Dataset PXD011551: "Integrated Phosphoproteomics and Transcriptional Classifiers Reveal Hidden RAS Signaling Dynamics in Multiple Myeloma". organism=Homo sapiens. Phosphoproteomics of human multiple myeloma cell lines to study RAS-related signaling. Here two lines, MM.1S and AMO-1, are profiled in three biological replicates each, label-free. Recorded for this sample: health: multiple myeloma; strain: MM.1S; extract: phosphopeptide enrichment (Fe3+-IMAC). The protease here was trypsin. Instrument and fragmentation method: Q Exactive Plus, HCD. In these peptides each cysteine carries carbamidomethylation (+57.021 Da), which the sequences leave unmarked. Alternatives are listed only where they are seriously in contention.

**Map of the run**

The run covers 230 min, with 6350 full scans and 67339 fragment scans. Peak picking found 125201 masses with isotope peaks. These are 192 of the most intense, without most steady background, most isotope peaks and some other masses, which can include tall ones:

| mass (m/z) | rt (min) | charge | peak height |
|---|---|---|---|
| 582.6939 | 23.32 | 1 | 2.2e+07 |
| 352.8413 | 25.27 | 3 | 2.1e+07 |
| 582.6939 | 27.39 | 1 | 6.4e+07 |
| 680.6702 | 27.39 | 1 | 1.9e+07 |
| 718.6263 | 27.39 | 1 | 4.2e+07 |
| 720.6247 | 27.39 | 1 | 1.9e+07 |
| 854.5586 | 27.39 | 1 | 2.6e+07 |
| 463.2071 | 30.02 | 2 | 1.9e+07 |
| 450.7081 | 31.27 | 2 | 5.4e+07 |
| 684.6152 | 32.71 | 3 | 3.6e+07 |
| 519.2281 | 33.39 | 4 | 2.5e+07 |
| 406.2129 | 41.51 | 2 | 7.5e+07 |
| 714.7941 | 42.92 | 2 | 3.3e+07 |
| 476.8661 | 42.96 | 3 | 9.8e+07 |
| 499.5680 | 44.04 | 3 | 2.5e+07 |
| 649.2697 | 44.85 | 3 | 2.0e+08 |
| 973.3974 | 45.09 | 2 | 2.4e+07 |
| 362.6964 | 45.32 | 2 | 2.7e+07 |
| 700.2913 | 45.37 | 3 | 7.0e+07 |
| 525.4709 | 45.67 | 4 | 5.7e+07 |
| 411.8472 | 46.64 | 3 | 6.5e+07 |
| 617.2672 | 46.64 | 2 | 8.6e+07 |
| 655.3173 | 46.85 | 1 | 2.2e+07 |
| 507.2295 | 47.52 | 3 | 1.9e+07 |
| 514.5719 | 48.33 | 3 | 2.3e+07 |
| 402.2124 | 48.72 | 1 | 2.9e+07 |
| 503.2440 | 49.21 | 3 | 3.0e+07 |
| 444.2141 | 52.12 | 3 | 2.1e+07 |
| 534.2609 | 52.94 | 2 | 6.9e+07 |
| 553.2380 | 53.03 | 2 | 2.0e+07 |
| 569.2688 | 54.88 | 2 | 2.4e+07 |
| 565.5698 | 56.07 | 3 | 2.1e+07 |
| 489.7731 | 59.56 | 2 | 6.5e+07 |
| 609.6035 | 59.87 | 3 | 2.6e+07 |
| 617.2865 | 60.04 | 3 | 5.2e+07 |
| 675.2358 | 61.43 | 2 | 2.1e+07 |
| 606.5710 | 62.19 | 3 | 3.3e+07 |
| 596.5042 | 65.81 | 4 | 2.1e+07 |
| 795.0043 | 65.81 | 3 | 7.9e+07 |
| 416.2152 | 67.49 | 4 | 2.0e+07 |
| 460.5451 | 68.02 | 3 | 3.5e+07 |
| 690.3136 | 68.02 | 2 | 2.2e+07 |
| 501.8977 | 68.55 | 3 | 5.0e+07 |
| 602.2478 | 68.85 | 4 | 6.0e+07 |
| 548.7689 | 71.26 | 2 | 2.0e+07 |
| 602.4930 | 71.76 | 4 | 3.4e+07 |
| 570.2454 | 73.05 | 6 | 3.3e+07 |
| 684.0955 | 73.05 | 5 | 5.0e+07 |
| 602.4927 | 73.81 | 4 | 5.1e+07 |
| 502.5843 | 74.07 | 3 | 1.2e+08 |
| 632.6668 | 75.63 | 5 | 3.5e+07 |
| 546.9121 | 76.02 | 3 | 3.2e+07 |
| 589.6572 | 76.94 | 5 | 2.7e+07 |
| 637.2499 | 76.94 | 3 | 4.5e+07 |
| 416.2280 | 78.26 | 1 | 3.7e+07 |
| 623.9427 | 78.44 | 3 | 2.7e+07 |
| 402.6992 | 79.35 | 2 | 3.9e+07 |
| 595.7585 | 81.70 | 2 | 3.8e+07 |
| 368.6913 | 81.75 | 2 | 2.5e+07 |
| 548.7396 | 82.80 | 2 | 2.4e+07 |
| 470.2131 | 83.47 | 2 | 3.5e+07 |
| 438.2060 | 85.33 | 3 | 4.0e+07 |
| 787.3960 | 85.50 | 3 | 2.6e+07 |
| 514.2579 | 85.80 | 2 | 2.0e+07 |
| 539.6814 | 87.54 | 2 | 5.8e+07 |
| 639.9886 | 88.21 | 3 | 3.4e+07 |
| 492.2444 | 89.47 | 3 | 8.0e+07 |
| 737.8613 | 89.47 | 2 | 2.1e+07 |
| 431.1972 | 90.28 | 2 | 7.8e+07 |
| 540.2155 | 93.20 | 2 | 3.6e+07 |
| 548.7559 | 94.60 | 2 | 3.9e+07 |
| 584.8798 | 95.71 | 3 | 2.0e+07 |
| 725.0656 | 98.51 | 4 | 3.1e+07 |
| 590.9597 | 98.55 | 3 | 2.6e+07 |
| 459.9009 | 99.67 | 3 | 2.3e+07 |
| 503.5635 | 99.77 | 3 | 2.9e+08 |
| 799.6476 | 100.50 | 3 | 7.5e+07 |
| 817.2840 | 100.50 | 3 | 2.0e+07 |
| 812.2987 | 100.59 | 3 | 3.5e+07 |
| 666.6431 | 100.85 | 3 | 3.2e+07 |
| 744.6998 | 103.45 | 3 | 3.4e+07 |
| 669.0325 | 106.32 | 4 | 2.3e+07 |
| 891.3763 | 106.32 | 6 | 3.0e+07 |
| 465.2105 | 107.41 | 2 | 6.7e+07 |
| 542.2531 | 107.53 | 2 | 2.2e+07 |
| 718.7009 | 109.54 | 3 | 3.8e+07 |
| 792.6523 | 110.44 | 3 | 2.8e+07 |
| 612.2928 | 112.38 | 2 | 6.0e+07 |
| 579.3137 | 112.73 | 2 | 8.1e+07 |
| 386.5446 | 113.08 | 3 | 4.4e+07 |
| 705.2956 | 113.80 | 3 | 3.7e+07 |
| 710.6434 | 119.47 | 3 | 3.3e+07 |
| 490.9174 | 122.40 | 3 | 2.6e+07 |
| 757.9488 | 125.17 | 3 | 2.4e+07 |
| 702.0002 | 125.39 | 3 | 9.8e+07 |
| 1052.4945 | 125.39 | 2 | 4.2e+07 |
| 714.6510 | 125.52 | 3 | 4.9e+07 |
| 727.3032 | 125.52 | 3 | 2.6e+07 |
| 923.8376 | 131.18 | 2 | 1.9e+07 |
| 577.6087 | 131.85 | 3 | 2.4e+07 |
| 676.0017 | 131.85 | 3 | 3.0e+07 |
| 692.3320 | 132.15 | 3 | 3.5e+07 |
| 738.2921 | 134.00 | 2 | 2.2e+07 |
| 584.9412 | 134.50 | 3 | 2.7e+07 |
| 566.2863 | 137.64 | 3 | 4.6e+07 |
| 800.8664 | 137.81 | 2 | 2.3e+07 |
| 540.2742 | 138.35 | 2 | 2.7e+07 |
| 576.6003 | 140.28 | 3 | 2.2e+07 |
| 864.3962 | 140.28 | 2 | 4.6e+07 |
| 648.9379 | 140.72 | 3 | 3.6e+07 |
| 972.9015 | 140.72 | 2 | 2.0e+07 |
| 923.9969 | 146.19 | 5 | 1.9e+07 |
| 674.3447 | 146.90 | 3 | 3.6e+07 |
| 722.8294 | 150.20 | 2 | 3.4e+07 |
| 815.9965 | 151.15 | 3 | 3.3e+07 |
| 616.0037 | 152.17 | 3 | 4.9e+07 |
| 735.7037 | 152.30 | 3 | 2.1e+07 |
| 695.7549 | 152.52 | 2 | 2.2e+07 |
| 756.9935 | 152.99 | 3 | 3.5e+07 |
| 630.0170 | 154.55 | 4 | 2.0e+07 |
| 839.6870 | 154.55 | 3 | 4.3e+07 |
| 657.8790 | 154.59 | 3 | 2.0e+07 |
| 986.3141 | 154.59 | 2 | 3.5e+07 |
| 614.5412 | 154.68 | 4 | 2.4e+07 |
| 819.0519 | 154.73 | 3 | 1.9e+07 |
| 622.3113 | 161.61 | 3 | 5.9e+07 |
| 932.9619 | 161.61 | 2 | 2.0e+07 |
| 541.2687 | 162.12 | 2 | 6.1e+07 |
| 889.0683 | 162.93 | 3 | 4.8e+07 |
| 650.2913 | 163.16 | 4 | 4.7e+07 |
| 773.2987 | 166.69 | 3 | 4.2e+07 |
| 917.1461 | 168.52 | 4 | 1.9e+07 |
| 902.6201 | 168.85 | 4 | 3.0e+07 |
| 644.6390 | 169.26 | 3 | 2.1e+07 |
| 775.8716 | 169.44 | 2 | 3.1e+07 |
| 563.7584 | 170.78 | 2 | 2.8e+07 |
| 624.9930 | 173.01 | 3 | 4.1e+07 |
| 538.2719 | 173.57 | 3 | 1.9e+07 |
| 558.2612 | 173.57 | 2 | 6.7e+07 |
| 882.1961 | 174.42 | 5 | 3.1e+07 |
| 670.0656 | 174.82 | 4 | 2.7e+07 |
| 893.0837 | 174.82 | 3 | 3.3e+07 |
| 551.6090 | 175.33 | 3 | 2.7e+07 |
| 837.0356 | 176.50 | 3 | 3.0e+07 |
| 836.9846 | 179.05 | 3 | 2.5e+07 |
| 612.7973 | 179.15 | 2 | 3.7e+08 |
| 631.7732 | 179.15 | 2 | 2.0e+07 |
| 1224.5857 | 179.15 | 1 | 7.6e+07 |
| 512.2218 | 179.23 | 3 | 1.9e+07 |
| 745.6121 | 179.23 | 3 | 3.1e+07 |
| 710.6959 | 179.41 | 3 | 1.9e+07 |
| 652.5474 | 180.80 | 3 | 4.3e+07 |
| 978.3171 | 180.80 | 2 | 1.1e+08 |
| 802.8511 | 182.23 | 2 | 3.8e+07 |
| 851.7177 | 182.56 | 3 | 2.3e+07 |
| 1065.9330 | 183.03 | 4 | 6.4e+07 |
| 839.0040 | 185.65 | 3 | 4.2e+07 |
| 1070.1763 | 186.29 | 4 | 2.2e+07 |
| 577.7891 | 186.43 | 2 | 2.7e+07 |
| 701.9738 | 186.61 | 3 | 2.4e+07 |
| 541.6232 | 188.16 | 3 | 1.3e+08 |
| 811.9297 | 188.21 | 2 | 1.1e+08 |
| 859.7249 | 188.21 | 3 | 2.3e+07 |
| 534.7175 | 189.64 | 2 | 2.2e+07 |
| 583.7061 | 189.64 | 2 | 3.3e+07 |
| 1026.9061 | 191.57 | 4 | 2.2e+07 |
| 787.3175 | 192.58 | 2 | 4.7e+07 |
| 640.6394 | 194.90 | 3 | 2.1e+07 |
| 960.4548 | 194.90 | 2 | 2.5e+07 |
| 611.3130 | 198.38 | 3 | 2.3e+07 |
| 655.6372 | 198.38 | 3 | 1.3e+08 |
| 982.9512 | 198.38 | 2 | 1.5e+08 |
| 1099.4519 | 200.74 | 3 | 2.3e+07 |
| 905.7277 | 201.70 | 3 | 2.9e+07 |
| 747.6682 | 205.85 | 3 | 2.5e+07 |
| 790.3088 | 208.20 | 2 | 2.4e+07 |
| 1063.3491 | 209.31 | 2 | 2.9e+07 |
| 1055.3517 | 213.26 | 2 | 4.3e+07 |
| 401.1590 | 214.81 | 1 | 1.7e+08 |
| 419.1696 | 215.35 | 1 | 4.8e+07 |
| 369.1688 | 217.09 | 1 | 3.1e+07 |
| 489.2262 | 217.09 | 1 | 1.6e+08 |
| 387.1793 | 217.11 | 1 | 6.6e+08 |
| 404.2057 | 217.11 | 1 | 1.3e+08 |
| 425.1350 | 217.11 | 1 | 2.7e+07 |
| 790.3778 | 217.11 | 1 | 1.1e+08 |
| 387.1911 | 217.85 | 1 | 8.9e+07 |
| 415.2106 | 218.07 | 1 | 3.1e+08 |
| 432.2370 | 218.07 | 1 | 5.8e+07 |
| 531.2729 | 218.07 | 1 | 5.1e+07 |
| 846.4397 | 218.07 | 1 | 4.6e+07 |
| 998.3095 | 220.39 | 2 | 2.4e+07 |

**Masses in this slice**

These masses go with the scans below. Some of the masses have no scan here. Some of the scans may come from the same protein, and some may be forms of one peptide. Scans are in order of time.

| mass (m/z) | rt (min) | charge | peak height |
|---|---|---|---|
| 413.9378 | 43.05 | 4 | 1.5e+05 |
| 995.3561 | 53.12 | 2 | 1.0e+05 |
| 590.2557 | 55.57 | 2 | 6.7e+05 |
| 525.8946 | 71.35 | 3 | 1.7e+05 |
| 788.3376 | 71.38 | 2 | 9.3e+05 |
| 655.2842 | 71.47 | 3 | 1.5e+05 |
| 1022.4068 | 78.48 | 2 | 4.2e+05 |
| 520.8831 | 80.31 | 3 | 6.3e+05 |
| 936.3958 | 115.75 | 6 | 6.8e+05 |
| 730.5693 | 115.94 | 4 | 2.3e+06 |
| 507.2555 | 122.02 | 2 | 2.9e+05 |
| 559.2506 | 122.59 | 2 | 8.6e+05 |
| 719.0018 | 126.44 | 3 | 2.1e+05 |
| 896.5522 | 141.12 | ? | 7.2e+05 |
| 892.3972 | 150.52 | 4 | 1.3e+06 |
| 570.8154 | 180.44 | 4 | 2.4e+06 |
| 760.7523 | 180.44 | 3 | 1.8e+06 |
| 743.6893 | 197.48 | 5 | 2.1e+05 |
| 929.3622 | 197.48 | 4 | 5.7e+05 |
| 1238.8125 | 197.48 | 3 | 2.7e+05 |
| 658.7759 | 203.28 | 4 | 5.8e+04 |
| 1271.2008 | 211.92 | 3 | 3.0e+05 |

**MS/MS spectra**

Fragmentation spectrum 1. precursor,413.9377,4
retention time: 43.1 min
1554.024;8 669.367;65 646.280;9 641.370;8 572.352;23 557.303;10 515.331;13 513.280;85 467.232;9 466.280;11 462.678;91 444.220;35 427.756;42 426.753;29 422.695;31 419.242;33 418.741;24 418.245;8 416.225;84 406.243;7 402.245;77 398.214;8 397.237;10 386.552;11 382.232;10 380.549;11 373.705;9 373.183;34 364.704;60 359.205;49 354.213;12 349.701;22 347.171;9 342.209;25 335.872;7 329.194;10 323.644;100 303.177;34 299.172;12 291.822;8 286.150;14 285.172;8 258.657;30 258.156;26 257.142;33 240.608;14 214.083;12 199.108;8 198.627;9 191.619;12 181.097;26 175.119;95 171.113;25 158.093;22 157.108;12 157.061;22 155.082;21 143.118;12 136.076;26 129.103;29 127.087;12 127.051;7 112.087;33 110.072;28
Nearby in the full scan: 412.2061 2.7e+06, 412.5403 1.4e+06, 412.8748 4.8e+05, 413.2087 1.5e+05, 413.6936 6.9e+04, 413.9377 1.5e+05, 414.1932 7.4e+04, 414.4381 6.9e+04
Match: RRS[Phospho]PS[Phospho]PTPTPGPSR
Assignment confidence: secure
Other possibilities: nothing close
Matched peaks: {"112.09": "R-NH3 immonium", "157.11": "b2^2+", "158.09": "y1-NH3", "175.12": "y1", "191.62": "b3-H3PO4^2+", "240.61": "b3^2+", "257.14": "y5^2+", "323.64": "b5-H3PO4^2+", "359.21": "y3", "382.23": "b3-H3PO4", "398.21": "y4-H2O", "416.23": "y4", "422.70": "b7-H3PO4^2+", "462.68": "b7-H2O^2+", "513.28": "y5", "646.28": "b5-H3PO4"}

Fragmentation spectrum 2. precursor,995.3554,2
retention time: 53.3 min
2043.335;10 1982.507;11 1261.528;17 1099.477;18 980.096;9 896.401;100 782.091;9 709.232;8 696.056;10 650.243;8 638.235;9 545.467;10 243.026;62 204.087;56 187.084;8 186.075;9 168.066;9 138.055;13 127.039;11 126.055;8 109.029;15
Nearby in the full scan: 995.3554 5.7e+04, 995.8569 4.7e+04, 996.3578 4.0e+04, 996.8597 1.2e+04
Match: NGS[Phospho]DPASGAPNEYT[Phospho]MYR
Assignment confidence: outside chance
Other possibilities: NGSDPAS[Phospho]GAPNEYT[Phospho]MYR [outside chance]; NGSDPAS[Phospho]GAPNEYTMY[Phospho]R [outside chance]
The site of the modification is ambiguous.
Matched peaks, taking the likeliest candidate: {"650.24": "y4", "709.23": "b7"}

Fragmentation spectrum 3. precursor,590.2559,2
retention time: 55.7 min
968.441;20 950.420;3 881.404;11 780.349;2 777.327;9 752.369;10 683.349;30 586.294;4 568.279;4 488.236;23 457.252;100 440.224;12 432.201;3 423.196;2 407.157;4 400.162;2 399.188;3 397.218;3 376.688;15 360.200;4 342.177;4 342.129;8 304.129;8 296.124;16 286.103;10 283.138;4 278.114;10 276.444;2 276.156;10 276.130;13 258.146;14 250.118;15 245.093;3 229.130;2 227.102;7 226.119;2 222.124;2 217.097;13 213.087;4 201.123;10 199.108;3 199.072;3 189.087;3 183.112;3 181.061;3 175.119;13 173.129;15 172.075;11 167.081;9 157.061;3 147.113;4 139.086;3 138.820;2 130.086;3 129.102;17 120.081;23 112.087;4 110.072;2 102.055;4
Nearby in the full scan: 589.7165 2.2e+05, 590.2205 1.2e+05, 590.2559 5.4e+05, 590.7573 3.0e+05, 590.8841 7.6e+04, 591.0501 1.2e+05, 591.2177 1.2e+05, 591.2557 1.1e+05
Match: ISES[Phospho]PEPGQR
Assignment confidence: secure
Other possibilities: nothing close
Matched peaks: {"102.06": "E immonium", "112.09": "R-NH3 immonium", "173.13": "a2", "175.12": "y1", "183.11": "b2-H2O", "199.11": "internal-PE-CO", "201.12": "b2", "227.10": "internal-PE", "283.14": "internal-PGQ", "342.18": "y6^2+", "360.20": "y3", "376.69": "y7-H3PO4^2+", "399.19": "b4-H3PO4", "440.22": "y4-NH3", "457.25": "y4", "568.28": "y5-H2O", "586.29": "y5", "683.35": "y6", "752.37": "y7-H3PO4", "881.40": "y8-H3PO4", "968.44": "y9-H3PO4"}

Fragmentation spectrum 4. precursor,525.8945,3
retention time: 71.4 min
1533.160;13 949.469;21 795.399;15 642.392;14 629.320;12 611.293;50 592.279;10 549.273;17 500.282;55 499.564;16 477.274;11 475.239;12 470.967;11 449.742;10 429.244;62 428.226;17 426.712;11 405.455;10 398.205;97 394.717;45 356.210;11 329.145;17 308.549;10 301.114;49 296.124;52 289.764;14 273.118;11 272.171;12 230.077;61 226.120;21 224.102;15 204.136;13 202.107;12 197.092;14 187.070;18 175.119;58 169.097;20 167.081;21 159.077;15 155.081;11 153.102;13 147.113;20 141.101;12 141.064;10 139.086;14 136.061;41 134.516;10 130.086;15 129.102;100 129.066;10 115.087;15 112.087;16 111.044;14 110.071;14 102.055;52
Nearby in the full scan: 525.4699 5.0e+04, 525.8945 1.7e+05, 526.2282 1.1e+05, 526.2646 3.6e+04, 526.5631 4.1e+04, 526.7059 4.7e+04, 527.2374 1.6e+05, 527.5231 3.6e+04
Match: VNDAEPGS[Phospho]PEAPQGK
Assignment confidence: secure
Other possibilities: nothing close
Matched peaks: {"102.06": "E immonium", "129.10": "y1-H2O", "130.09": "y1-NH3", "147.11": "y1", "197.09": "b2-NH3", "204.14": "y2", "301.11": "internal-NDA", "329.15": "b3", "398.21": "y8-H3PO4^2+", "426.71": "y9-H3PO4^2+", "429.24": "y4", "475.24": "y10-H3PO4^2+", "500.28": "y5", "629.32": "y6", "795.40": "y8-H3PO4", "949.47": "y10-H3PO4"}

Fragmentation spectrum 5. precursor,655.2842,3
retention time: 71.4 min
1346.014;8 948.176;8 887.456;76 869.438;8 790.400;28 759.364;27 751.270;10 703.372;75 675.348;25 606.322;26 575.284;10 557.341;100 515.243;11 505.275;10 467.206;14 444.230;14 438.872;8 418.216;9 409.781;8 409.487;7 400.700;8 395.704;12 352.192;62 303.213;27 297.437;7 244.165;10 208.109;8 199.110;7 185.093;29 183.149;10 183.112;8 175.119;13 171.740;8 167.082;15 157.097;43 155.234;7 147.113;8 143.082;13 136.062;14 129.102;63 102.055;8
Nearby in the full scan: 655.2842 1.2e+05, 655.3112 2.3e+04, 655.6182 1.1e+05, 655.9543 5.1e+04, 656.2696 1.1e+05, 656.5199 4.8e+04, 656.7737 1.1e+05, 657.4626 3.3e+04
Match: TS[Phospho]SKESS[Phospho]PIPSPTSDRK
Assignment confidence: outside chance
Other possibilities: TSS[Phospho]KESS[Phospho]PIPSPTSDRK [outside chance]; TSSKES[Phospho]S[Phospho]PIPSPTSDRK [outside chance]; T[Phospho]SSKESS[Phospho]PIPSPTSDRK [outside chance]
The site of the modification is ambiguous.
Matched peaks, taking the likeliest candidate: {"102.06": "E immonium", "129.10": "y1-H2O", "147.11": "y1", "157.10": "internal-PS-CO", "167.08": "internal-PS-H2O", "185.09": "internal-PS", "303.21": "y2", "352.19": "y6^2+", "395.70": "y7^2+", "444.23": "y8^2+", "505.28": "y4", "515.24": "b5-H3PO4", "606.32": "y5", "703.37": "y6", "790.40": "y7", "869.44": "y8-H2O", "887.46": "y8"}

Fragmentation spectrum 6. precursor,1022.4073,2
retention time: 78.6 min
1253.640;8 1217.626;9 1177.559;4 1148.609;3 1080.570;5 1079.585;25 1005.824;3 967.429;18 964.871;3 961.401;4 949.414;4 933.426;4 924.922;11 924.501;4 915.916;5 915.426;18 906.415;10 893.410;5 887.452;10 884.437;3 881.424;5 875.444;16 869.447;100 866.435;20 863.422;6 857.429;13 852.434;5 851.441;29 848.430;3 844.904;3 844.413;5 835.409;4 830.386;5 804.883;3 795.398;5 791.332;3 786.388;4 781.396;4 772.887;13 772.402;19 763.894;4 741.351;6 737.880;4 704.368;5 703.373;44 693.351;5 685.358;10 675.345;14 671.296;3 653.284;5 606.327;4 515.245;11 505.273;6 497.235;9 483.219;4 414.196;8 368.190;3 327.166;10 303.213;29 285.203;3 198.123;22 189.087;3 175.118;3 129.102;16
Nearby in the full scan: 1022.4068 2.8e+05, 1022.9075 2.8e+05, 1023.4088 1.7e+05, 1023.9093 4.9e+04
Match: TSS[Phospho]KESS[Phospho]PIPS[Phospho]PTSDRK
Assignment confidence: outside chance
Other possibilities: TS[Phospho]S[Phospho]KESSPIPS[Phospho]PTSDRK [outside chance]; TSS[Phospho]KES[Phospho]SPIPS[Phospho]PTSDRK [outside chance]; T[Phospho]SS[Phospho]KESSPIPS[Phospho]PTSDRK [outside chance]
The site of the modification is ambiguous.
Matched peaks, taking the likeliest candidate: {"129.10": "y1-H2O", "189.09": "b2", "285.20": "y2-H2O", "303.21": "y2", "505.27": "y4", "515.25": "b5-H3PO4", "685.36": "y6-H2O", "703.37": "y6", "869.45": "y8-H3PO4", "949.41": "y8-H2O", "967.43": "y8", "1079.59": "y10-H3PO4", "1177.56": "y10"}

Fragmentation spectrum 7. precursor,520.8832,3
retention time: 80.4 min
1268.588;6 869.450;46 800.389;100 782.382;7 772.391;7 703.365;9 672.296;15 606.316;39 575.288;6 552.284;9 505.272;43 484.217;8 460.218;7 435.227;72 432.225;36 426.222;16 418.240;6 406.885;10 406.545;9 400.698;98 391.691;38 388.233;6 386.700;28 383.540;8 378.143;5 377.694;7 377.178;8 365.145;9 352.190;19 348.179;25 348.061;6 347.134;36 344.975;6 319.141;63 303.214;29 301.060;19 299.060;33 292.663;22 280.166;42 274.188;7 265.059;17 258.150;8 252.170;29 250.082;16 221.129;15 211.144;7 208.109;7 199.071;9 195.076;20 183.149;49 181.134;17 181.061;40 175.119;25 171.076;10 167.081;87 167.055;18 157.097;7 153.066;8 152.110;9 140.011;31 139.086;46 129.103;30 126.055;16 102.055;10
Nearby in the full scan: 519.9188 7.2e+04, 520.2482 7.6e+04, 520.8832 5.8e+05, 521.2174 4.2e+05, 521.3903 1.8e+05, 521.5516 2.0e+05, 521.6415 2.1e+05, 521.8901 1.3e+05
Match: ESS[Phospho]PIPS[Phospho]PTSDRK
Assignment confidence: favoured
Other possibilities: ES[Phospho]SPIPS[Phospho]PTSDRK [outside chance]
The site of the modification is ambiguous.
Matched peaks, taking the likeliest candidate: {"102.06": "a1", "129.10": "y1-H2O", "152.11": "y2^2+", "199.07": "b2-H2O", "303.21": "y2", "352.19": "y6^2+", "378.14": "internal-S[Phospho]PI", "386.70": "y7-H3PO4^2+", "418.24": "y3", "435.23": "y8-H3PO4^2+", "460.22": "internal-TSDR", "484.22": "y8^2+", "505.27": "y4", "606.32": "y5", "703.37": "y6", "772.39": "y7-H3PO4", "869.45": "y8-H3PO4"}

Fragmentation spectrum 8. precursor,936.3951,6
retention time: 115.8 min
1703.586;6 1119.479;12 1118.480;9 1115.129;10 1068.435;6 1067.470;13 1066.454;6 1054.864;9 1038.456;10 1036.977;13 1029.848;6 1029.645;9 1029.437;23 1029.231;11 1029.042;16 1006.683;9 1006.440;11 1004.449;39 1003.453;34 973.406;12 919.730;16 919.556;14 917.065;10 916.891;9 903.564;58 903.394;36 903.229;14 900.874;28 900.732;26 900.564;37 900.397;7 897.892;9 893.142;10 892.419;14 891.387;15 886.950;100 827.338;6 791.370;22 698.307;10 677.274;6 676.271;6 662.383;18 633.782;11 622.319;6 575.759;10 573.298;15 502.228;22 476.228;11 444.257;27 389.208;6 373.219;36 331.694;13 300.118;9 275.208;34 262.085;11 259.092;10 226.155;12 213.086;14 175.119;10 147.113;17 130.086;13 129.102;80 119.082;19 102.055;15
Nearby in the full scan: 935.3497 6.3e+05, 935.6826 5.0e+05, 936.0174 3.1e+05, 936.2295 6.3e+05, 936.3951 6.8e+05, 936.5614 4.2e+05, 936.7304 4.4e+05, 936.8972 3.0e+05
Match: unassigned

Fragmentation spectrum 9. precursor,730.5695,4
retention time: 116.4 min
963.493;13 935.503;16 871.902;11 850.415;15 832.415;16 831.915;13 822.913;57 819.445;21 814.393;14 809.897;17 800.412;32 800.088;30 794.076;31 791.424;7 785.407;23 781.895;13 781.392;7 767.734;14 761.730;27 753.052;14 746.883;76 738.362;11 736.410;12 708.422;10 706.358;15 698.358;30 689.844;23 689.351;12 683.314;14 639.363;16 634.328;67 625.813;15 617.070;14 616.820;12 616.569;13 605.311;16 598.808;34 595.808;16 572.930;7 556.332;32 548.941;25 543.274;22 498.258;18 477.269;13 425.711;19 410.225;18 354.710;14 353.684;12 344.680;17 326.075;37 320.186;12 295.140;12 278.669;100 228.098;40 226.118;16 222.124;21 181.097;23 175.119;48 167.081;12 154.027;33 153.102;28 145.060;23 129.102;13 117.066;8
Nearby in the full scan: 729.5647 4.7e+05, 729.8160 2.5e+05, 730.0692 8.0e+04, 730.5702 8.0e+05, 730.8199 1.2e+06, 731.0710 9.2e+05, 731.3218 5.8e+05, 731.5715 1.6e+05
Match: not identified

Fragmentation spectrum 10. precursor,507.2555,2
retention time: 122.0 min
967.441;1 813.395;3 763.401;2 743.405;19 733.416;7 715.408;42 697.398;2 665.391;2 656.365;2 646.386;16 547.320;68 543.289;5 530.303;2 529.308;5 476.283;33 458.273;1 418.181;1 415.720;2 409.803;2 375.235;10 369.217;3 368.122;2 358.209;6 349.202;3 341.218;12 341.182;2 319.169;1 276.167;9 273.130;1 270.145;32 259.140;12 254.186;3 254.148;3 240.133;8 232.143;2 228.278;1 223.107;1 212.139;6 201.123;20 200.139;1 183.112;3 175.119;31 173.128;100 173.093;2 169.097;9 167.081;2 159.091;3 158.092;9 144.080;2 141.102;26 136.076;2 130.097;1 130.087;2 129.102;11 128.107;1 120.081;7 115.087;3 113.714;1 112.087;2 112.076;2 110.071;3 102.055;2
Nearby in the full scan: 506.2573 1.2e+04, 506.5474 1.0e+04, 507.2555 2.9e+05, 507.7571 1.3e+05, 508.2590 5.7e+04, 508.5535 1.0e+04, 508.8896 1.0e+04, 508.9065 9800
Match: SLS[Phospho]VATVTR
Assignment confidence: secure
Other possibilities: nothing close
Matched peaks: {"112.09": "R-NH3 immonium", "158.09": "y1-NH3", "173.09": "internal-AT", "173.13": "a2", "175.12": "y1", "183.11": "b2-H2O", "201.12": "b2", "259.14": "y2-NH3", "270.15": "b3-H3PO4", "276.17": "y2", "358.21": "y3-NH3", "368.12": "b3", "369.22": "b4-H3PO4", "375.24": "y3", "458.27": "y4-H2O", "476.28": "y4", "529.31": "y5-H2O", "547.32": "y5", "646.39": "y6", "715.41": "y7-H3PO4"}

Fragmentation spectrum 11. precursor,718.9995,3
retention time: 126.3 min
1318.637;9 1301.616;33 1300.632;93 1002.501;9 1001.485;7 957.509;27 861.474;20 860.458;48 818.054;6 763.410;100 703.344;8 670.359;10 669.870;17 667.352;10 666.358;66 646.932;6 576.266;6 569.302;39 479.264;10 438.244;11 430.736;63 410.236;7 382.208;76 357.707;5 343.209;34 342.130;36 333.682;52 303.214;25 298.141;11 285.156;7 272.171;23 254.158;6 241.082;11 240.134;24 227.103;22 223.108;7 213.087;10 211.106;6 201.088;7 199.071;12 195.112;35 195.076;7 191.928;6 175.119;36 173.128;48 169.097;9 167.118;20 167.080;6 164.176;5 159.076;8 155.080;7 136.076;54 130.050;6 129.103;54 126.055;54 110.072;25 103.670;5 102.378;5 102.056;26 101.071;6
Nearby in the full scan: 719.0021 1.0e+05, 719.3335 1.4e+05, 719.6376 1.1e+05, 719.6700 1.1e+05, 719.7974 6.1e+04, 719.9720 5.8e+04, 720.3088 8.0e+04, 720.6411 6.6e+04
Match: YSTLHTQS[Phospho]AEPPPPPEPAR
Assignment confidence: uncertain
Other possibilities: YS[Phospho]TLHTQSAEPPPPPEPAR [outside chance]; YST[Phospho]LHTQSAEPPPPPEPAR [outside chance]; YSTLHT[Phospho]QSAEPPPPPEPAR [outside chance]
The site of the modification is ambiguous.
Matched peaks, taking the likeliest candidate: {"101.07": "Q immonium", "102.06": "E immonium", "110.07": "H immonium", "136.08": "Y immonium", "167.12": "internal-PP-CO", "169.10": "internal-PA", "175.12": "y1", "195.11": "internal-PP", "201.09": "internal-AE", "223.11": "a2", "227.10": "internal-EP", "285.16": "y5^2+", "298.14": "internal-AEP", "333.68": "y6^2+", "343.21": "y3", "382.21": "y7^2+", "430.74": "y8^2+", "479.26": "y9^2+", "569.30": "y5", "666.36": "y6", "703.34": "b6", "763.41": "y7", "860.46": "y8", "957.51": "y9"}

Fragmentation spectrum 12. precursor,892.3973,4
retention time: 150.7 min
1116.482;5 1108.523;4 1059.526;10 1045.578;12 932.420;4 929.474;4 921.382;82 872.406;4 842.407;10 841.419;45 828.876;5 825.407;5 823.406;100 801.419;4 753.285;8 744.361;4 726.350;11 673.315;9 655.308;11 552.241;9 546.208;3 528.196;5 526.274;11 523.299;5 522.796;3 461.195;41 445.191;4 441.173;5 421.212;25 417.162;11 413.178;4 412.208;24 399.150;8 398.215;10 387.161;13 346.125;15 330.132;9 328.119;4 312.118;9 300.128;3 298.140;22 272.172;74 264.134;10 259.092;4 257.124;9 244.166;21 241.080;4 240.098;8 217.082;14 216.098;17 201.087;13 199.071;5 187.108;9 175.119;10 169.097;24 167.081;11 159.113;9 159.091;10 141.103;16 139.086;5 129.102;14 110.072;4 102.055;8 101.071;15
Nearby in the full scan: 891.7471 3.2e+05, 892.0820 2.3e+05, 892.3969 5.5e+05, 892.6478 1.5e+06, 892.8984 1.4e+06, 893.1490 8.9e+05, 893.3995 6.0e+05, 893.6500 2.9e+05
Match: VSEEAESQQQWDTSKGEQVSQNGLPAEQGS[Phospho]PR
Assignment confidence: probable
Other possibilities: nothing close
Matched peaks: {"101.07": "Q immonium", "102.06": "E immonium", "159.09": "W immonium", "159.11": "a2", "169.10": "b2-H2O", "175.12": "y1", "187.11": "b2", "199.07": "internal-SE-H2O", "201.09": "internal-EA", "216.10": "internal-SQ", "217.08": "internal-SE", "241.08": "internal-EE-H2O", "257.12": "internal-QQ", "259.09": "internal-EE", "272.17": "y2", "298.14": "b3-H2O", "300.13": "internal-QNG", "312.12": "internal-EEA-H2O", "330.13": "internal-EEA", "346.13": "internal-SEE", "387.16": "internal-SQNG", "398.22": "y4-H3PO4", "412.21": "y8-H3PO4^2+", "417.16": "internal-SEEA", "445.19": "b4", "461.20": "y8^2+", "526.27": "y5-H3PO4", "726.35": "y7-H3PO4", "753.29": "y6", "823.41": "y8-H3PO4", "921.38": "y8", "1116.48": "b10"}

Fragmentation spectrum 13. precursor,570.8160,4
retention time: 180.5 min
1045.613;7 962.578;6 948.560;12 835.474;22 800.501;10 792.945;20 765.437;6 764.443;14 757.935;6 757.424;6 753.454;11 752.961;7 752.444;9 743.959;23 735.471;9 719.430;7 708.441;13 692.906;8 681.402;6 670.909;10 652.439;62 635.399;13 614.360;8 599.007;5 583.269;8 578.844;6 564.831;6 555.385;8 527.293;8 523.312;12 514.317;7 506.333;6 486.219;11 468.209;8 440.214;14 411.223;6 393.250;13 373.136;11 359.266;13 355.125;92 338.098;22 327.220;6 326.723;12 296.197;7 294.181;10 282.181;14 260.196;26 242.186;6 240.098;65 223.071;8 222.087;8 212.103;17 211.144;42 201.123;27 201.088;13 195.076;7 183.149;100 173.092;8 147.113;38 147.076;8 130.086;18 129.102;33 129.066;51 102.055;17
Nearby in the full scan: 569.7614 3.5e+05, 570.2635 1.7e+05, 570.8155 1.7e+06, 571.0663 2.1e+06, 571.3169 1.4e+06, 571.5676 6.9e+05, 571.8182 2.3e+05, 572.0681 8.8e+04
Match: EQDLPLAEAVRPKT[Phospho]PPVVIK
Assignment confidence: secure
Other possibilities: nothing close
Matched peaks: {"102.06": "a1", "129.10": "y1-H2O", "130.09": "y1-NH3", "147.11": "y1", "173.09": "internal-AE-CO", "183.15": "internal-LP-CO", "201.09": "internal-AE", "211.14": "internal-LP", "240.10": "b2-H2O", "242.19": "y2-H2O", "260.20": "y2", "282.18": "internal-PLA", "294.18": "internal-PPV", "296.20": "internal-PVV", "326.72": "y6^2+", "355.13": "b3-H2O", "359.27": "y3", "373.14": "b3", "393.25": "internal-PPVV", "411.22": "internal-PLAE", "468.21": "b4-H2O", "486.22": "b4", "506.33": "internal-PPVVI", "555.39": "y5", "583.27": "b5", "599.01": "y16^3+", "652.44": "y6", "692.91": "y12^2+", "708.44": "y13-H3PO4^2+", "735.47": "y7-H3PO4", "743.96": "y14-H3PO4^2+", "757.42": "y13^2+", "792.95": "y14^2+", "800.50": "y15-H3PO4^2+"}

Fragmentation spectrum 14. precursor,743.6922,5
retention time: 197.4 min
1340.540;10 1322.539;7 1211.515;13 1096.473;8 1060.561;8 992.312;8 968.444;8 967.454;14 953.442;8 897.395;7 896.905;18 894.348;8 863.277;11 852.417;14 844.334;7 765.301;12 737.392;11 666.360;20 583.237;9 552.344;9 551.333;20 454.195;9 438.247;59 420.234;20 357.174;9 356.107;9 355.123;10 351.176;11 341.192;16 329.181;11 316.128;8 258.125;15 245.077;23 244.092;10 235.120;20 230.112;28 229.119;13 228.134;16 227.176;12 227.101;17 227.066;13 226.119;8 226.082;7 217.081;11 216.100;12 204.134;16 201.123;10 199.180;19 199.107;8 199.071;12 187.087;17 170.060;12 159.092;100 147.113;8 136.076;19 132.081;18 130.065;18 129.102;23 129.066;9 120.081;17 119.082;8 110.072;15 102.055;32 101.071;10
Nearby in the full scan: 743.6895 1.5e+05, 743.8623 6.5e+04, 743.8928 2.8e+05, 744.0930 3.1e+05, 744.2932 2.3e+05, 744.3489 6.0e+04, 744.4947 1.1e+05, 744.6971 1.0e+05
Match: GAVENEEDLPELS[Phospho]DS[Phospho]GDEAAWEDEDDADLPHGK
Assignment confidence: secure
Other possibilities: nothing close
Matched peaks: {"101.07": "a2", "102.06": "E immonium", "110.07": "H immonium", "129.07": "b2", "129.10": "y1-H2O", "147.11": "y1", "159.09": "W immonium", "199.11": "internal-PE-CO", "201.12": "internal-VE-CO", "204.13": "y2", "216.10": "internal-EN-CO", "217.08": "internal-ED-CO", "226.08": "internal-EN-H2O", "227.07": "internal-ED-H2O", "227.10": "internal-PE", "228.13": "b3", "229.12": "internal-VE", "235.12": "internal-PH", "244.09": "internal-EN", "245.08": "internal-ED", "258.13": "internal-AW", "316.13": "internal-WE", "329.18": "a4", "341.19": "y3", "357.17": "b4", "420.23": "y4-H2O", "438.25": "y4", "454.20": "b5-NH3", "551.33": "y5", "583.24": "b6-NH3", "666.36": "y6", "737.39": "y7", "844.33": "b8", "852.42": "y8", "967.45": "y9", "1096.47": "y10", "1211.52": "y11", "1322.54": "y12-H2O", "1340.54": "y12"}

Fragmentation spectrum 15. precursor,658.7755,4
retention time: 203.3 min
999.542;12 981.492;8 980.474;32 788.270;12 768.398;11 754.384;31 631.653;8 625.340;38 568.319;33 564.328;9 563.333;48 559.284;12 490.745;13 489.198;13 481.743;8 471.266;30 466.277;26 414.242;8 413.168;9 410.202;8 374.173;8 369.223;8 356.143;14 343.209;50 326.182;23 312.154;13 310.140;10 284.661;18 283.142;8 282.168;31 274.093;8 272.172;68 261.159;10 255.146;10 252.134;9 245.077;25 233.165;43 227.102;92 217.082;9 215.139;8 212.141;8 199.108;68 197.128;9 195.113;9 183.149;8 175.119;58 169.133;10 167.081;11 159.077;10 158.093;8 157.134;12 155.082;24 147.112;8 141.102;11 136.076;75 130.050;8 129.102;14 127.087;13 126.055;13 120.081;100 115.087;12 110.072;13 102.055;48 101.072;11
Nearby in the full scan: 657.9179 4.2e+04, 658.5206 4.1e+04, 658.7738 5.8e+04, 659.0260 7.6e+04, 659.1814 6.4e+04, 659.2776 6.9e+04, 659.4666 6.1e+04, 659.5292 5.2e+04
Match: LFPEFDDS[Phospho]DYDEVPEEGPGAPAR
Assignment confidence: uncertain
Other possibilities: LFPEFDDSDY[Phospho]DEVPEEGPGAPAR [outside chance]
The site of the modification is ambiguous.
Matched peaks, taking the likeliest candidate: {"102.06": "E immonium", "120.08": "F immonium", "127.09": "internal-GP-CO", "136.08": "Y immonium", "155.08": "internal-GP", "158.09": "y1-NH3", "169.13": "internal-VP-CO", "175.12": "y1", "197.13": "internal-VP", "199.11": "internal-PE-CO", "217.08": "internal-DE-CO", "227.10": "internal-PE", "233.17": "a2", "245.08": "internal-DE", "261.16": "b2", "283.14": "internal-GPGA", "284.66": "y6^2+", "326.18": "y3-NH3", "343.21": "y3", "356.14": "internal-PEE", "374.17": "internal-FPE", "413.17": "internal-PEEG", "414.24": "y4", "471.27": "y5", "481.74": "y10-H2O^2+", "489.20": "internal-PEFD", "490.75": "y10^2+", "568.32": "y6", "625.34": "y7", "754.38": "y8", "980.47": "y10"}

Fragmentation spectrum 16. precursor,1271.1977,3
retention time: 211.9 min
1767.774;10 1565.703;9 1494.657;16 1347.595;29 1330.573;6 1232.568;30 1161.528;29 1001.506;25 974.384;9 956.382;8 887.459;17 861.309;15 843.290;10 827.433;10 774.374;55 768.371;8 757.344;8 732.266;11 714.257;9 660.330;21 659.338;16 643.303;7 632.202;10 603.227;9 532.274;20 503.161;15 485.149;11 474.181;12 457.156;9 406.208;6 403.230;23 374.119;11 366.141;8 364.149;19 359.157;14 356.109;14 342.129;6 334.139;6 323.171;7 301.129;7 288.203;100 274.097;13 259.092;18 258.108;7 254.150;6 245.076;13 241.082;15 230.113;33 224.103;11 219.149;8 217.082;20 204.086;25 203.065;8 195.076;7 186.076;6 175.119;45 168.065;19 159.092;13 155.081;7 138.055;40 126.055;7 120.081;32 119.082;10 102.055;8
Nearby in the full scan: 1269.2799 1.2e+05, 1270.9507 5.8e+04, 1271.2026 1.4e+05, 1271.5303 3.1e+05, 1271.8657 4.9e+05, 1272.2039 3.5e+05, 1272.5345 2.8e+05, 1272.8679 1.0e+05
Match: TQEDEEEISTS[Phospho]PGVSEFVSDAFDACNLNQEDLR
Assignment confidence: favoured
Other possibilities: TQEDEEEIS[Phospho]TSPGVSEFVSDAFDACNLNQEDLR [outside chance]; TQEDEEEIST[Phospho]SPGVSEFVSDAFDACNLNQEDLR [outside chance]; TQEDEEEISTSPGVS[Phospho]EFVSDAFDACNLNQEDLR [outside chance]
The site of the modification is ambiguous.
Matched peaks, taking the likeliest candidate: {"102.06": "E immonium", "120.08": "F immonium", "155.08": "internal-PG", "175.12": "y1", "203.07": "internal-SD", "217.08": "internal-SE", "230.11": "b2", "241.08": "internal-EE-H2O", "245.08": "internal-ED", "254.15": "internal-PGV", "258.11": "internal-QE", "259.09": "internal-EE", "288.20": "y2", "334.14": "internal-DAF", "342.13": "b3-NH3", "356.11": "internal-EDE-H2O", "359.16": "b3", "364.15": "internal-SEF", "374.12": "internal-EDE", "403.23": "y3", "457.16": "b4-NH3", "474.18": "b4", "503.16": "internal-EDEE", "532.27": "y4", "603.23": "b5", "643.30": "y5-NH3", "660.33": "y5", "714.26": "b6-H2O", "732.27": "b6", "757.34": "y6-NH3", "774.37": "y6", "843.29": "b7-H2O", "861.31": "b7", "887.46": "y7", "956.38": "b8-H2O", "974.38": "b8", "1001.51": "y8", "1161.53": "y9", "1232.57": "y10", "1330.57": "y11-NH3", "1347.60": "y11", "1494.66": "y12", "1565.70": "y13", "1767.77": "y15"}

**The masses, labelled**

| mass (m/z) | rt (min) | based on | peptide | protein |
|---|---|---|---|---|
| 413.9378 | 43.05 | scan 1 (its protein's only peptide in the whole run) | RRS[Phospho]PS[Phospho]PTPTPGPSR | CENPA (rests on one peptide) |
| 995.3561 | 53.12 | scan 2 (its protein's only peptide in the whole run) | NGS[Phospho]DPASGAPNEYT[Phospho]MYR (only a guess) | LACTBL1, if the peptide is right (rests on one peptide) |
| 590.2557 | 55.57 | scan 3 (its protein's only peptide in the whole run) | ISES[Phospho]PEPGQR | BACH1 (rests on one peptide) |
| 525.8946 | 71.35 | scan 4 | VNDAEPGS[Phospho]PEAPQGK | DDX51 |
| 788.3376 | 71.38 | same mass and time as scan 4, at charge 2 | VNDAEPGS[Phospho]PEAPQGK | DDX51 |
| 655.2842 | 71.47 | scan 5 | TS[Phospho]SKESS[Phospho]PIPSPTSDRK (only a guess) | SPTBN1, if the peptide is right |
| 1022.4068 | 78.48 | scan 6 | TSS[Phospho]KESS[Phospho]PIPS[Phospho]PTSDRK (only a guess) | SPTBN1, if the peptide is right |
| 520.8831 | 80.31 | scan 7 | ESS[Phospho]PIPS[Phospho]PTSDRK (site uncertain) | SPTBN1 |
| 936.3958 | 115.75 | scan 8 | unknown | - |
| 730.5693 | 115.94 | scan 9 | unknown | - |
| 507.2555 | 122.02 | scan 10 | SLS[Phospho]VATVTR | PIK3C2A |
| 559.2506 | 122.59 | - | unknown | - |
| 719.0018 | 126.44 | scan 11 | YSTLHTQS[Phospho]AEPPPPPEPAR (site uncertain) | CD99L2 |
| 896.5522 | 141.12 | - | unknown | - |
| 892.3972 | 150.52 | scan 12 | VSEEAESQQQWDTSKGEQVSQNGLPAEQGS[Phospho]PR | SPTBN1 |
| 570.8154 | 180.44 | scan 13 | EQDLPLAEAVRPKT[Phospho]PPVVIK | SYAP1 |
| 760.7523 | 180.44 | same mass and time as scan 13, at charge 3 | EQDLPLAEAVRPKT[Phospho]PPVVIK | SYAP1 |
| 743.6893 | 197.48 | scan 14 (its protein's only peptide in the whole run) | GAVENEEDLPELS[Phospho]DS[Phospho]GDEAAWEDEDDADLPHGK | PRMT3 (rests on one peptide) |
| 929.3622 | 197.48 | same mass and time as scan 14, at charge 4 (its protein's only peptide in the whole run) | GAVENEEDLPELS[Phospho]DS[Phospho]GDEAAWEDEDDADLPHGK | PRMT3 (rests on one peptide) |
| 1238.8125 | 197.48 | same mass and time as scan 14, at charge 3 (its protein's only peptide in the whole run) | GAVENEEDLPELS[Phospho]DS[Phospho]GDEAAWEDEDDADLPHGK | PRMT3 (rests on one peptide) |
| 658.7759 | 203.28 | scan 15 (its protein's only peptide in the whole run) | LFPEFDDS[Phospho]DYDEVPEEGPGAPAR (site uncertain) | ARAP1 (rests on one peptide) |
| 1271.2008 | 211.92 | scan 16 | TQEDEEEISTS[Phospho]PGVSEFVSDAFDACNLNQEDLR (site uncertain) | SYAP1 |

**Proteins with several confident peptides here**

- Scans 7 and 12: 2 peptides of Spectrin beta chain, non-erythrocytic 1 (SPTBN1, Q01082). These scans cover residues 2109-2140 and 2163-2175 of its 2364 residues. Scans 5 and 6 may belong here too.
- Scans 13 and 16: 2 peptides of Synapse-associated protein 1 (SYAP1, Q96A49). These scans cover residues 235-254 and 259-291 of its 352 residues.